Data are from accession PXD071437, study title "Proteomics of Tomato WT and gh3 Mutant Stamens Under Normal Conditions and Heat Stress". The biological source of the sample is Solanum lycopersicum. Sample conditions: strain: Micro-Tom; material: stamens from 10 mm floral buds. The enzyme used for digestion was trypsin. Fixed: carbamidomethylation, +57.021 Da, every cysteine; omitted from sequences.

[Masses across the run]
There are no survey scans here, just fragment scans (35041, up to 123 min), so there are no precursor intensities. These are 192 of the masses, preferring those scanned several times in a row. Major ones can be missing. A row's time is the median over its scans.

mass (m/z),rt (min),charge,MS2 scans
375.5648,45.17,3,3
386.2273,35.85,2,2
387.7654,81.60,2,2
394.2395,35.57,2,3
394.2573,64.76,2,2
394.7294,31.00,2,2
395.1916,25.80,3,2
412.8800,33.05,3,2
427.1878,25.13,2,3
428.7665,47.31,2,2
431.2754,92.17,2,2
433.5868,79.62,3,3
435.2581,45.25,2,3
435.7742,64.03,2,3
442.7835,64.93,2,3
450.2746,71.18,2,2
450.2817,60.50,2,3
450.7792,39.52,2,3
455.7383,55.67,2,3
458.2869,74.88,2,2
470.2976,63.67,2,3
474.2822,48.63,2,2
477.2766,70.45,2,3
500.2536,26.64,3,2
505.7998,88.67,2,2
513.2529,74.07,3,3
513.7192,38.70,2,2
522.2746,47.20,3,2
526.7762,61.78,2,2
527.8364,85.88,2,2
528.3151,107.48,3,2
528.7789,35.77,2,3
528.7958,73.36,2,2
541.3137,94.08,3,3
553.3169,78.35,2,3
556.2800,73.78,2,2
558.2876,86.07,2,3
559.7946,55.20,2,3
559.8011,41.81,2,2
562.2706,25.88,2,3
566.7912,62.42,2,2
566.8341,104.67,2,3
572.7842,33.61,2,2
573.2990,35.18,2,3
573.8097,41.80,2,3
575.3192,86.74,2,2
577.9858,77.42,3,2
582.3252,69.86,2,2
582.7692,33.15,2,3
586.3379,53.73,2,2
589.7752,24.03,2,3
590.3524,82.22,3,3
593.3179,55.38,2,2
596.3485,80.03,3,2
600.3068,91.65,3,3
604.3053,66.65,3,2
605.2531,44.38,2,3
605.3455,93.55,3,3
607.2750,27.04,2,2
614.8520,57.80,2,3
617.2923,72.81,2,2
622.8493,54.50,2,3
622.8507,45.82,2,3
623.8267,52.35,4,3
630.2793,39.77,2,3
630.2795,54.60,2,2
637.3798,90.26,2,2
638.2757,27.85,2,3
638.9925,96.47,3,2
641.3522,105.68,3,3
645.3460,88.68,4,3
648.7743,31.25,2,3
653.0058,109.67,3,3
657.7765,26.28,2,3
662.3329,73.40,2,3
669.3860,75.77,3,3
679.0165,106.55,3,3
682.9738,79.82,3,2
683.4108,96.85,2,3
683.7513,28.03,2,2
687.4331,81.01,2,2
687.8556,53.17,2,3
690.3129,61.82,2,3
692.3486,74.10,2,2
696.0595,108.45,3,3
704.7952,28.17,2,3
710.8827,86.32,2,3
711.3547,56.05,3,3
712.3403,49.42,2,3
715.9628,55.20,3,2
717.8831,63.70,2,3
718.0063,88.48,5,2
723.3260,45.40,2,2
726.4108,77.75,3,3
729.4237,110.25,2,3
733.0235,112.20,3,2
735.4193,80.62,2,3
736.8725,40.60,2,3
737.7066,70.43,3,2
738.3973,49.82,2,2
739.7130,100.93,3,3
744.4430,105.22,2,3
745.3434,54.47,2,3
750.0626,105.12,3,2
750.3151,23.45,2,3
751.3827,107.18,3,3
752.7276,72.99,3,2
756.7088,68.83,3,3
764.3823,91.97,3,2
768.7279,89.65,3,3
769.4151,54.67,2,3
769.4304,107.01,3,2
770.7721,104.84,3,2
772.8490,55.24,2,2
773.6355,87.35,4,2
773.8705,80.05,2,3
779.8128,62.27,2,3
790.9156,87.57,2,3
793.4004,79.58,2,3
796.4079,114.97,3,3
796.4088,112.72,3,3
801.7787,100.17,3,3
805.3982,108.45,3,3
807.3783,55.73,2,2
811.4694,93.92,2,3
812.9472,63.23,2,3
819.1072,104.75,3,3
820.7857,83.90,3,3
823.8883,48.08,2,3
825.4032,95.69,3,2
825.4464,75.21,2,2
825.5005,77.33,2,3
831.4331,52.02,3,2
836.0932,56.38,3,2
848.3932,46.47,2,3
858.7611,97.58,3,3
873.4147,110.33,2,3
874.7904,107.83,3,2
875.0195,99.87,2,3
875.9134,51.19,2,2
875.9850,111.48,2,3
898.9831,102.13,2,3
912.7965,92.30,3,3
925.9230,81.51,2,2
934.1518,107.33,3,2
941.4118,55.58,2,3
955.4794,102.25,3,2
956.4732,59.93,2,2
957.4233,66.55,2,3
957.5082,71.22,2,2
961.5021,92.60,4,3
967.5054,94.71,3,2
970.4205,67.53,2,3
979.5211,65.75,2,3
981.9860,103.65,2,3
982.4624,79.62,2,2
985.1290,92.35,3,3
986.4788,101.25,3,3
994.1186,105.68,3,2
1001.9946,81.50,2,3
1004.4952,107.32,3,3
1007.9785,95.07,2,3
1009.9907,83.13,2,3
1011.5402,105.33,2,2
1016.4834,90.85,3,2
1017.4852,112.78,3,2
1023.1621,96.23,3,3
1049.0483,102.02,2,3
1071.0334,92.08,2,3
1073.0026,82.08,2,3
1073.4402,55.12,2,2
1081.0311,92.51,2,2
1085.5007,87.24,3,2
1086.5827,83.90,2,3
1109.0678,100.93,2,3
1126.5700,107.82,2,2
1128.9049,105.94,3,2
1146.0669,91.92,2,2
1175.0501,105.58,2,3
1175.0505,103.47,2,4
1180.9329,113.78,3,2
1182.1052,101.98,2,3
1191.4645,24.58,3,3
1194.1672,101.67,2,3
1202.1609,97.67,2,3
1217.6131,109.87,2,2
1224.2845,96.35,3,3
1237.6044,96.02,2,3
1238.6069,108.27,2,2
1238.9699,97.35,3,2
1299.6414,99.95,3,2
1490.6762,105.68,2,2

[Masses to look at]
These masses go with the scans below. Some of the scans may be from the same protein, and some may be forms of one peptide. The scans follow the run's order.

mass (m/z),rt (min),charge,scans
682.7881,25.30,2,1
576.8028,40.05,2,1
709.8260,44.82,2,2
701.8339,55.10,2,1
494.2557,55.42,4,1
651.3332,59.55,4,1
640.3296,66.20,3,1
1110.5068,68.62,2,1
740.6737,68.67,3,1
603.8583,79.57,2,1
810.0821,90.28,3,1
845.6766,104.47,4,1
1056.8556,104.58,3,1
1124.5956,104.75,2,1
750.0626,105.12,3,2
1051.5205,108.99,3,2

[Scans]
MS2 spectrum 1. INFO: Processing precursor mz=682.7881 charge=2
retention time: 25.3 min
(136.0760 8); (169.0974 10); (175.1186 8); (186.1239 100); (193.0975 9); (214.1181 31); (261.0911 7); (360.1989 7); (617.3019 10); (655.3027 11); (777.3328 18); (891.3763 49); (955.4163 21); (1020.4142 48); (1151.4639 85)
Fragment assignments:
175.1186 → y1
186.1239 → a2
214.1181 → b2
261.0911 → int. ME
360.1989 → y3
617.3019 → y5
777.3328 → y6
891.3763 → y7
1020.4142 → y8
1151.4639 → y9
Call: NVMENCQENAR
Confidence: 0.99
Source protein: Glutamate decarboxylase (LeGAD2, B1Q3F1)

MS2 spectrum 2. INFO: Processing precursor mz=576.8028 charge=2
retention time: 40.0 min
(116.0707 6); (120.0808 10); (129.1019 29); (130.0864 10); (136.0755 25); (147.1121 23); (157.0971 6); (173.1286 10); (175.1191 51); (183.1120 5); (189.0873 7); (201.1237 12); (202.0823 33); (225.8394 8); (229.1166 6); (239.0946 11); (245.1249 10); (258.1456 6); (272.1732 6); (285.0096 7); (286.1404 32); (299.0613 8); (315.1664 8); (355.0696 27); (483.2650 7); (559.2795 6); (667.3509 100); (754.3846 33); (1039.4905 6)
Fragment assignments:
173.1286 → int. LS-CO
175.1191 → y1
183.1120 → int. LS-H2O
201.1237 → int. LS
229.1166 → int. DL
258.1456 → a3
272.1732 → y2
286.1404 → b3
483.2650 → y4
667.3509 → y6
754.3846 → y7
Call: LGDLSPSPNPR
Confidence: 0.99
Source protein: SRP54-type proteins GTP-binding domain-containing protein (LOC101266797, A0A3Q7J4D7)

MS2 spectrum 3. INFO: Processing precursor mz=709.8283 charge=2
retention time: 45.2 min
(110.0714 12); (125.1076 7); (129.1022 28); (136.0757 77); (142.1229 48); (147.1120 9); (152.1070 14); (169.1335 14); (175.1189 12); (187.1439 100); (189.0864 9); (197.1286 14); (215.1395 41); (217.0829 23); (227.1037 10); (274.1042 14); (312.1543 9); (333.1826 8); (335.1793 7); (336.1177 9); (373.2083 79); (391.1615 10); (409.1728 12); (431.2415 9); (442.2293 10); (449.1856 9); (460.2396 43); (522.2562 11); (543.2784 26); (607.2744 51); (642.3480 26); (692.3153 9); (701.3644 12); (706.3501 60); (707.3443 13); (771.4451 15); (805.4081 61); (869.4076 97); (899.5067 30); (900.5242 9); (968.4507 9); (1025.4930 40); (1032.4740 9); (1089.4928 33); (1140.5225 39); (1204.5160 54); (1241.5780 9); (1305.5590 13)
Fragment assignments:
129.1022 → y1-H2O
136.0757 → imm Y
147.1120 → y1
187.1439 → a2
189.0864 → int. TD-CO
197.1286 → b2-H2O
215.1395 → b2
217.0829 → int. TD
227.1037 → int. PE
274.1042 → int. TDG
312.1543 → b3-H2O
336.1177 → int. DGY
373.2083 → y3
442.2293 → y4-H2O
460.2396 → y4
543.2784 → y5-CH4SO
607.2744 → y5
642.3480 → y6-CH4SO
706.3501 → y6
805.4081 → y7-CH4SO
869.4076 → y7
1025.4930 → y9-CH4SO
1032.4740 → y8
1089.4928 → y9
1140.5225 → y10-CH4SO
1204.5160 → y10
1305.5590 → y11
Call: LTDGYYVM[Oxidation]SPEK
Confidence: 0.99
Source protein: Glutamate decarboxylase (LeGAD2, B1Q3F1)

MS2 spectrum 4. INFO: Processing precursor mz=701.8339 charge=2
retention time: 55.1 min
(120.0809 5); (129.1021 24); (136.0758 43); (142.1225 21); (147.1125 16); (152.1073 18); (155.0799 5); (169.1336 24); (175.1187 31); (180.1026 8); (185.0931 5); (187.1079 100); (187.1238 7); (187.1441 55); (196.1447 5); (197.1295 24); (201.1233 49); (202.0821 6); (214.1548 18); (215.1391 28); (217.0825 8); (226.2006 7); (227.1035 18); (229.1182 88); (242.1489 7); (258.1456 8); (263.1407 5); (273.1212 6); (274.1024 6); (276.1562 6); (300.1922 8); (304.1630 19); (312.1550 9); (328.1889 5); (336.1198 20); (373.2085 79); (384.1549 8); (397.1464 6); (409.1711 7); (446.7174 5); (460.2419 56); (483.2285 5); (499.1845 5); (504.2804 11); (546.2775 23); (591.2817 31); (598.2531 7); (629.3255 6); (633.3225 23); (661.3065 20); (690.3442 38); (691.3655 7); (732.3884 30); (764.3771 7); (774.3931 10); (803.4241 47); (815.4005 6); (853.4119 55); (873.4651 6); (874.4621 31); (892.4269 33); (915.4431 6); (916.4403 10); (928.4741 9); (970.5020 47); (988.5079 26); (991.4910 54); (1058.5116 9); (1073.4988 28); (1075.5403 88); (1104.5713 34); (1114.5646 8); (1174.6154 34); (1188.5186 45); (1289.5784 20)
Compared with scan 3, the neutral mass is about 15.99 Da lighter. Recurring here: scan 3's b2, y1, y3 and y4. Shifted by that mass: that scan's y5 to 591.2817, y7 to 853.4119, y9 to 1073.4988, y10 to 1188.5186, y11 to 1289.5784.
Fragment assignments:
129.1021 → y1-H2O
136.0758 → imm Y
147.1125 → y1
187.1441 → a2
197.1295 → b2-H2O
215.1391 → b2
258.1456 → y2-H2O
274.1024 → int. TDG
276.1562 → y2
312.1550 → b3-H2O
336.1198 → int. DGY
373.2085 → y3
384.1549 → int. GYY
460.2419 → y4
499.1845 → int. DGYY
591.2817 → y5
690.3442 → y6
853.4119 → y7
1073.4988 → y9
1188.5186 → y10
1289.5784 → y11
Call: LTDGYYVMSPEK
Confidence: 0.99
Source protein: Glutamate decarboxylase (LeGAD2, B1Q3F1)

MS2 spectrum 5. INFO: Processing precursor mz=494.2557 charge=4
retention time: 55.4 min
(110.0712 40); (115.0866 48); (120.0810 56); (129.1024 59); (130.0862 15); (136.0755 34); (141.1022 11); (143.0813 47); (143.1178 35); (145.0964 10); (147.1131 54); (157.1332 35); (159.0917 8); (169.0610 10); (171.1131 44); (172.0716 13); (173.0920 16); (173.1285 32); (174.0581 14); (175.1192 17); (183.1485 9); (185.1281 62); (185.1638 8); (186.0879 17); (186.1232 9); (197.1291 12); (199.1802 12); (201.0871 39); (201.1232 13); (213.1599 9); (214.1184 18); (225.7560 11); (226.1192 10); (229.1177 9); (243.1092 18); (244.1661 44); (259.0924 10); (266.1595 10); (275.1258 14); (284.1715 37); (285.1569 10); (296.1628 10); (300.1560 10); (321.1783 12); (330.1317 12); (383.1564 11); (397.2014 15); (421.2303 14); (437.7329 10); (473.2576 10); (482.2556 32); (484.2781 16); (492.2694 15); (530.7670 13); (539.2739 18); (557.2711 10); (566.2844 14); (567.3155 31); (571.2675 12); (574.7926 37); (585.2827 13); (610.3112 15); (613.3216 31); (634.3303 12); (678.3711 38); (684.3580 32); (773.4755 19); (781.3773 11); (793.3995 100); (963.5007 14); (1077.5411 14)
Fragment assignments:
110.0712 → imm H
115.0866 → int. AA-CO
129.1024 → y1-H2O
130.0862 → y1-NH3
143.0813 → int. AA
143.1178 → int. AV-CO
147.1131 → y1
157.1332 → a2
171.1131 → int. AV
172.0716 → int. NG
173.0920 → int. AE-CO
185.1281 → b2
186.0879 → int. AN
201.0871 → int. AE
201.1232 → int. ID-CO
214.1184 → int. AAA
229.1177 → int. ID
243.1092 → int. ANG
259.0924 → int. EE
266.1595 → y2-H2O
275.1258 → int. HH
284.1715 → y2
285.1569 → int. NGI
300.1560 → int. VAE
330.1317 → int. AEE
397.2014 → y7++
421.2303 → y3
473.2576 → y9-H2O++
482.2556 → y9++
484.2781 → b5
492.2694 → y4
530.7670 → y10-NH3++
539.2739 → y10++
566.2844 → y11-NH3++
574.7926 → y11++
610.3112 → y12++
613.3216 → b6
678.3711 → y6
684.3580 → b7
793.3995 → y7
963.5007 → y9
1077.5411 → y10
Call: LAVAEEAAAANGIDSVAHHK
Confidence: 0.99
Source protein: Glutamate decarboxylase (LeGAD2, B1Q3F1)

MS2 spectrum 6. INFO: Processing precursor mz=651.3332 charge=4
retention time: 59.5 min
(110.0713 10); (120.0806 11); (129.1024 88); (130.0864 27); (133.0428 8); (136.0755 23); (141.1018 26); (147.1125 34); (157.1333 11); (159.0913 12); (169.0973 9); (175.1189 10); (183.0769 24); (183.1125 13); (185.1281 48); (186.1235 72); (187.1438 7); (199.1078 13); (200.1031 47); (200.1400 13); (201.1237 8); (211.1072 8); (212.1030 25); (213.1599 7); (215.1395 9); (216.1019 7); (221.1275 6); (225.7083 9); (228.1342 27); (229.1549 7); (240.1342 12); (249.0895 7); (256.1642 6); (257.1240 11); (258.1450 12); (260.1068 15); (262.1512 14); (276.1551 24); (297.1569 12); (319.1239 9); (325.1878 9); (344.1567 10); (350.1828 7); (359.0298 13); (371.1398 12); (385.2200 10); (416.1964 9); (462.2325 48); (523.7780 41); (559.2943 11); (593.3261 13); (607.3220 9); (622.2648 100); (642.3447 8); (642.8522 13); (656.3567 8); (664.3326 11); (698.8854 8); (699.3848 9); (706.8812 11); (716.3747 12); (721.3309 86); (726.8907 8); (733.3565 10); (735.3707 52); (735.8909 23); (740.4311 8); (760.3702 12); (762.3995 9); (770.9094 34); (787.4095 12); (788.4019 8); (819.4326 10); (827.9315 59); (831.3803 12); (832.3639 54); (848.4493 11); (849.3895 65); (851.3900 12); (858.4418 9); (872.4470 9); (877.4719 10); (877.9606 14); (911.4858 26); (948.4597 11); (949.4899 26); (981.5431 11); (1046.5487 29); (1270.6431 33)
Fragment assignments:
129.1024 → y1-H2O
130.0864 → y1-NH3
133.0428 → imm C(cam)
136.0755 → imm Y
147.1125 → y1
159.0913 → imm W
183.0769 → b2-NH3
183.1125 → int. VT-H2O
186.1235 → int. GK
200.1031 → b2
200.1400 → int. NI-CO
201.1237 → int. VT
212.1030 → int. PN
213.1599 → int. IV
228.1342 → int. NI
257.1240 → b3
258.1450 → y2-H2O
260.1068 → int. VC
276.1551 → y2
325.1878 → int. PNI
344.1567 → int. TGAN
385.2200 → b4
416.1964 → y6-H2O++
462.2325 → y3
622.2648 → y4
656.3567 → b12++
706.8812 → b13++
721.3309 → y5
762.3995 → b15-NH3++
770.9094 → b15++
827.9315 → b16++
831.3803 → y6-H2O
832.3639 → y6-NH3
849.3895 → y6
877.4719 → b17++
948.4597 → y7
Call: AQGKPYDKPNIVTGANVQVCWEK
Confidence: 0.99
Source protein: Glutamate decarboxylase (LeGAD2, B1Q3F1)

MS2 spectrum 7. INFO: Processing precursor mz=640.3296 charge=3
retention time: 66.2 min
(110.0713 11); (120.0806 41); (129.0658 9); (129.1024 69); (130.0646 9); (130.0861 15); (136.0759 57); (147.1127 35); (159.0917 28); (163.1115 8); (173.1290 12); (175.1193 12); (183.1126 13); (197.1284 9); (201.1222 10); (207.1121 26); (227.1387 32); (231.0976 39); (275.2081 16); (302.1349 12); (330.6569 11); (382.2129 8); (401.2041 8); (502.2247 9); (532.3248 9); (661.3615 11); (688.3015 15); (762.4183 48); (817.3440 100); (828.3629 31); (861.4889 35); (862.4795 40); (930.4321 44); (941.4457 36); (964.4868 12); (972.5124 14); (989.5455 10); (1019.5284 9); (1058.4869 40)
Fragment assignments:
129.1024 → y1-H2O
130.0861 → y1-NH3
147.1127 → y1
159.0917 → imm W
173.1290 → int. VT-CO
183.1126 → int. VT-H2O
201.1222 → int. VT
231.0976 → int. TE
275.2081 → y2
302.1349 → int. TEA
401.2041 → int. VTEA
502.2247 → b4
532.3248 → y4
661.3615 → y5
688.3015 → b5
762.4183 → y6
817.3440 → b6
861.4889 → y7
930.4321 → b7
972.5124 → y8-NH3
989.5455 → y8
1058.4869 → b8
Call: TDREWELQVTEAWKK
Confidence: 0.99
Source protein: Glutamate decarboxylase (LeGAD2, B1Q3F1)

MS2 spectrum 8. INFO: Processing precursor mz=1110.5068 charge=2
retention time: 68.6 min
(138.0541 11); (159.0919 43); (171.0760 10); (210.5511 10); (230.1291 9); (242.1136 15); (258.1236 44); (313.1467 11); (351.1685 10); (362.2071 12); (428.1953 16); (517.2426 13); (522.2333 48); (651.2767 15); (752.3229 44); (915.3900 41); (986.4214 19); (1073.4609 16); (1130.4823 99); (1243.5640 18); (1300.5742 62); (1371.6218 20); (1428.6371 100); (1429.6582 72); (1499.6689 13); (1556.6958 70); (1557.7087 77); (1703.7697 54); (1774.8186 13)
Fragment assignments:
159.0919 → imm W
230.1291 → a2
258.1236 → b2
362.2071 → y3
428.1953 → b4-H2O
517.2426 → b5
522.2333 → y4
651.2767 → y5
752.3229 → y6
915.3900 → y7
986.4214 → y8
1073.4609 → y9
1130.4823 → y10
1243.5640 → y11
1300.5742 → y12
1371.6218 → y13
1428.6371 → y14
1499.6689 → y15
1556.6958 → y16
1557.7087 → y16 iso1
1703.7697 → y17
1774.8186 → y18
Call: WASTAFGAGAGLGSAYTECSQK
Confidence: 0.99
Source protein: MICOS complex subunit MIC10 (A0A3Q7IVD4)

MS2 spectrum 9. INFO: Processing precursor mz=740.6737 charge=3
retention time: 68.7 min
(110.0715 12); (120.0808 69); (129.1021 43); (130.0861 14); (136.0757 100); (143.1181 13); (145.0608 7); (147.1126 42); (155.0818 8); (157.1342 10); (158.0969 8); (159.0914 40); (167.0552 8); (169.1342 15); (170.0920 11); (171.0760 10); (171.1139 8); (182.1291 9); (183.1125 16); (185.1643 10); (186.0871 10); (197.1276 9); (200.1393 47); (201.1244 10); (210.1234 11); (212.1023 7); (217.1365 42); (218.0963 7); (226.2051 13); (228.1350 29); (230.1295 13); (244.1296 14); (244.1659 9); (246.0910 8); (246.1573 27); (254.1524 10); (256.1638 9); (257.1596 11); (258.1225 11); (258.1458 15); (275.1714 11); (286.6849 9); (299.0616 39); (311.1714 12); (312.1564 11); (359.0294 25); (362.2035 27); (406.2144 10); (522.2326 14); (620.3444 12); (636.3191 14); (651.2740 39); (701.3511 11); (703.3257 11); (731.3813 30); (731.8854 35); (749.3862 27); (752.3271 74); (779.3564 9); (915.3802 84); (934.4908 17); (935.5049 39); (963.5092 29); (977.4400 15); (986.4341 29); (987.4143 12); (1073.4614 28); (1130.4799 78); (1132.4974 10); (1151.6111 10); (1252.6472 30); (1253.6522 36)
Same neutral mass as scan 8, at another charge and at about the same time. Shared peaks include scan 8's y3, y4, y5, y6, y7, y8, y9 and y10.
Fragment assignments:
120.0808 → imm F
129.1021 → y1-H2O
130.0861 → y1-NH3
136.0757 → imm Y
143.1181 → int. GL-CO
145.0608 → int. GS
147.1126 → y1
159.0914 → imm W
171.1139 → int. GL
186.0871 → int. GAG
228.1350 → int. GLG
230.1295 → a2
257.1596 → y2-H2O
258.1225 → b2
258.1458 → y2-NH3
275.1714 → y2
362.2035 → y3
522.2326 → y4
651.2740 → y5
703.3257 → b7-H2O
752.3271 → y6
915.3802 → y7
977.4400 → b11
986.4341 → y8
1073.4614 → y9
1130.4799 → y10
Call: WASTAFGAGAGLGSAYTECSQK
Confidence: 0.99
Source protein: MICOS complex subunit MIC10 (A0A3Q7IVD4)

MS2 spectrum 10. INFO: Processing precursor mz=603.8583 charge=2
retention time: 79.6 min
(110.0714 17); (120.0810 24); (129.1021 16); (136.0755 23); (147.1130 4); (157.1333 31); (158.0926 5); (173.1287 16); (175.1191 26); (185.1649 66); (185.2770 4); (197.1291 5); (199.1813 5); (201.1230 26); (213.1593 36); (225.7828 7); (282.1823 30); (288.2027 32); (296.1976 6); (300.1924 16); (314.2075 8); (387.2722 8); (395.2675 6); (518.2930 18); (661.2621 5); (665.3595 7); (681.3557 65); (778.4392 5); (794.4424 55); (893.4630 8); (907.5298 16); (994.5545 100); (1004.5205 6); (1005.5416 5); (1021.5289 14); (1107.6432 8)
Fragment assignments:
136.0755 → imm Y
158.0926 → y1-NH3
173.1287 → int. LS-CO
175.1191 → y1
185.1649 → a2
201.1230 → int. LS
213.1593 → b2
282.1823 → b3-H2O
288.2027 → y2
296.1976 → int. LSL-H2O
300.1924 → b3
314.2075 → int. LSL
395.2675 → b4-H2O
518.2930 → y4
681.3557 → y5
794.4424 → y6
907.5298 → y7
994.5545 → y8
1107.6432 → y9
Call: VLSLIYTEIR
Confidence: 0.99
Source protein: Calcyclin-binding protein (LOC101267627, A0A3Q7HJM3)

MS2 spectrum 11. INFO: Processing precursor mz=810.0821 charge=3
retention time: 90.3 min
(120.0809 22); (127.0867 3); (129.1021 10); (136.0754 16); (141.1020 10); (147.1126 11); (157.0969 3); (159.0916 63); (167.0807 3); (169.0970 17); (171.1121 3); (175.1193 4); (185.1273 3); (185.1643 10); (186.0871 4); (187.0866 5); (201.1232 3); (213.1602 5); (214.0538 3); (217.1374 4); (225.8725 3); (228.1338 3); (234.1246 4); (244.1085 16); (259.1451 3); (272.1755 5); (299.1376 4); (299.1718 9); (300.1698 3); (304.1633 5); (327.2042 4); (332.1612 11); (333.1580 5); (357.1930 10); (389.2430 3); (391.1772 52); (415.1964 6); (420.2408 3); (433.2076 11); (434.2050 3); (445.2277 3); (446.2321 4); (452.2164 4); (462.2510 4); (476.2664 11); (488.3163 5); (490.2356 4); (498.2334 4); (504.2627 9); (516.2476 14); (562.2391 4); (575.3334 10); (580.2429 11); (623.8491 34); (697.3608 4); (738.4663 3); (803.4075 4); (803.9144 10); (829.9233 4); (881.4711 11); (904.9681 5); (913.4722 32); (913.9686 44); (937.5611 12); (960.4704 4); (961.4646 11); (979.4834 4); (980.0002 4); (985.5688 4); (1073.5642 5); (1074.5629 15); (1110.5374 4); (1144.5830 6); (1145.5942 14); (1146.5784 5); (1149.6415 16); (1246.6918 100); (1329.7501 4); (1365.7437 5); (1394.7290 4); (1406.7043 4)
Fragment assignments:
120.0809 → imm F
136.0754 → imm Y
141.1020 → int. PA-CO
159.0916 → imm W
169.0970 → int. PA
175.1193 → y1
185.1643 → int. IV-CO
187.0866 → b2-H2O
201.1232 → int. TV
213.1602 → int. IV
244.1085 → int. GW
272.1755 → int. WI-CO
300.1698 → int. WI
332.1612 → int. PAY
357.1930 → int. GWI
391.1772 → b3
433.2076 → int. PAYT
476.2664 → a4
488.3163 → y4
504.2627 → b4
580.2429 → int. PAYTM[Oxidation]
623.8491 → y11++
697.3608 → y12++
738.4663 → y6
881.4711 → y16-CH4SO++
913.4722 → y16++
913.9686 → y16++ iso1
937.5611 → y8
1149.6415 → y10
1246.6918 → y11
Call: FGWIVPAYTM[Oxidation]PPDAQHITVLR
Confidence: 0.90
Source protein: Glutamate decarboxylase (LeGAD2, B1Q3F1)

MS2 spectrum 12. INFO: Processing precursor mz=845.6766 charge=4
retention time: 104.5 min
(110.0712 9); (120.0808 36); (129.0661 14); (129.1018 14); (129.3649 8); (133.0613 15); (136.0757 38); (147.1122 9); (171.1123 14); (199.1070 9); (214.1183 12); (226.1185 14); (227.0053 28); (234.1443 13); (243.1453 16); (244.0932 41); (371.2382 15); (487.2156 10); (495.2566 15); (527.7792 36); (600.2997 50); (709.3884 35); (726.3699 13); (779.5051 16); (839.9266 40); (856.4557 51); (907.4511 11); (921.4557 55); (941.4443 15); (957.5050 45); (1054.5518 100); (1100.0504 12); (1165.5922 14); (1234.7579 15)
Fragment assignments:
110.0712 → imm H
120.0808 → imm F
129.0661 → int. GA
129.1018 → y1-H2O
136.0757 → imm Y
147.1122 → y1
171.1123 → int. LG
199.1070 → int. PT
226.1185 → b2-NH3
234.1443 → y2
243.1453 → b2
244.0932 → int. DQ
487.2156 → b4
495.2566 → y4
527.7792 → y9++
600.2997 → b5
709.3884 → y6
839.9266 → b14++
856.4557 → y7
921.4557 → b15++
957.5050 → y8
1054.5518 → y9
1165.5922 → y10-NH3
Call: NKEDLPDELIFHINYLGADQPTFTLNFSK
Confidence: 0.90
Source protein: Glutamate decarboxylase (LeGAD2, B1Q3F1)

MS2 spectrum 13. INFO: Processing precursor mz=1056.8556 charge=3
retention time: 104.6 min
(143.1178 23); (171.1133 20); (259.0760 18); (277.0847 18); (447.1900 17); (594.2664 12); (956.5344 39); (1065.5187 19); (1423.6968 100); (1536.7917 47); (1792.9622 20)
Fragment assignments:
143.1178 → a2
171.1133 → b2
259.0760 → int. EM[Oxidation]-H2O
277.0847 → int. EM[Oxidation]
447.1900 → b4
1065.5187 → y9
1423.6968 → y13
1536.7917 → y14
Call: AVEM[Oxidation]VDENTICVAAILGSTLNGEFEDVKK
Confidence: 0.60
Source protein: Glutamate decarboxylase (LeGAD2, B1Q3F1), if the peptide is right

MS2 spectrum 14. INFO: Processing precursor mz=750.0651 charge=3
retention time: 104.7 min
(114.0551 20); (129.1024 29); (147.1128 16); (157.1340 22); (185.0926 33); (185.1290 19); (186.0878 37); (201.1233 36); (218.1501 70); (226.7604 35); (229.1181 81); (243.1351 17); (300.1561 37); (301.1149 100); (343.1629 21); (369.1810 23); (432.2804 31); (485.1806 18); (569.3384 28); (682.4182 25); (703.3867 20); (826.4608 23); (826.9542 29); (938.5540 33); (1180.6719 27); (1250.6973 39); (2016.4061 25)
Fragment assignments:
114.0551 → b1
129.1024 → y1-H2O
147.1128 → y1
185.0926 → b2
201.1233 → y2-NH3
218.1501 → y2
300.1561 → int. DLA
301.1149 → int. AND
343.1629 → int. NDL
432.2804 → y4
569.3384 → y5
682.4182 → y6
703.3867 → y12-NH3++
938.5540 → y8
1180.6719 → y10
Call: [Acetyl]-AANDLALDLEELQQLHTIAK
Confidence: 0.90
Source protein: Calcyclin-binding protein (LOC101267627, A0A3Q7HJM3)

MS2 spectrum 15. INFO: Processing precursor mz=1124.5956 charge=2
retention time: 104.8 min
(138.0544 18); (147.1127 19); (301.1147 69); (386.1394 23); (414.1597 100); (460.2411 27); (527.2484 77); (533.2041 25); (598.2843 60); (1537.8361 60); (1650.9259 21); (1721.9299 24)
Fragment assignments:
147.1127 → y1
301.1147 → int. AND
414.1597 → b4
527.2484 → b5
598.2843 → b6
1537.8361 → y13
1650.9259 → y14
1721.9299 → y15
Call: [Acetyl]-AANDLALDLEELQQLHTIAK
Confidence: 0.90
Source protein: Calcyclin-binding protein (LOC101267627, A0A3Q7HJM3)

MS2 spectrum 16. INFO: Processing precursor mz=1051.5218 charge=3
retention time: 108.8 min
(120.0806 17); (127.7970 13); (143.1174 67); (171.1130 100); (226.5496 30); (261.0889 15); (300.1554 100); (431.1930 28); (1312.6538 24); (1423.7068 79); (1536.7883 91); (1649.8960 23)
Fragment assignments:
120.0806 → imm F
143.1174 → a2
171.1130 → b2
261.0889 → int. EM
300.1554 → b3
431.1930 → b4
1423.7068 → y13
1536.7883 → y14
Call: AVEMVDENTICVAAILGSTLNGEFEDVKK
Confidence: 0.60
Source protein: Glutamate decarboxylase (LeGAD2, B1Q3F1), if the peptide is right

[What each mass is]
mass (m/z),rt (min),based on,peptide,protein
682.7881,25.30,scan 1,NVMENCQENAR,LeGAD2
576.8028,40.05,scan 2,LGDLSPSPNPR,SRP54-type proteins GTP-binding domain-containing protein (A0A3Q7J4D7)
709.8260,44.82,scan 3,LTDGYYVM[Oxidation]SPEK,LeGAD2
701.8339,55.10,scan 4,LTDGYYVMSPEK,LeGAD2
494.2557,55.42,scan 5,LAVAEEAAAANGIDSVAHHK,LeGAD2
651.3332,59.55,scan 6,AQGKPYDKPNIVTGANVQVCWEK,LeGAD2
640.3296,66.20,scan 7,TDREWELQVTEAWKK,LeGAD2
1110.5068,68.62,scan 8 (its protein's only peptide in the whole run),WASTAFGAGAGLGSAYTECSQK,MICOS complex subunit MIC10 (A0A3Q7IVD4) (rests on one peptide)
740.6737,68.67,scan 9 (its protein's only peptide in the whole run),WASTAFGAGAGLGSAYTECSQK,MICOS complex subunit MIC10 (A0A3Q7IVD4) (rests on one peptide)
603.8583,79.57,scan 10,VLSLIYTEIR,Calcyclin-binding protein (A0A3Q7HJM3)
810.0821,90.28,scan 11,FGWIVPAYTM[Oxidation]PPDAQHITVLR,LeGAD2
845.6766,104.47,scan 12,NKEDLPDELIFHINYLGADQPTFTLNFSK,LeGAD2
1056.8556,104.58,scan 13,AVEM[Oxidation]VDENTICVAAILGSTLNGEFEDVKK (uncertain),"LeGAD2, if the peptide is right"
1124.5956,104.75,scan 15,[Acetyl]-AANDLALDLEELQQLHTIAK,Calcyclin-binding protein (A0A3Q7HJM3)
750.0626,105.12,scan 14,[Acetyl]-AANDLALDLEELQQLHTIAK,Calcyclin-binding protein (A0A3Q7HJM3)
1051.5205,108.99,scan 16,AVEMVDENTICVAAILGSTLNGEFEDVKK (uncertain),"LeGAD2, if the peptide is right"

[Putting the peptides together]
- Scans 1, 3, 4, 5, 6, 7, 11 and 12: 7 peptides of Glutamate decarboxylase (LeGAD2, B1Q3F1). These scans cover residues 147-169, 183-194, 292-320, 342-352, 398-418 and 455-489 of its 503 residues. Scans 13 and 16 may belong here too.
- Scans 10, 14 and 15: 2 peptides of Calcyclin-binding protein (LOC101267627, A0A3Q7HJM3). These scans cover residues 2-21 and 25-34 of its 219 residues.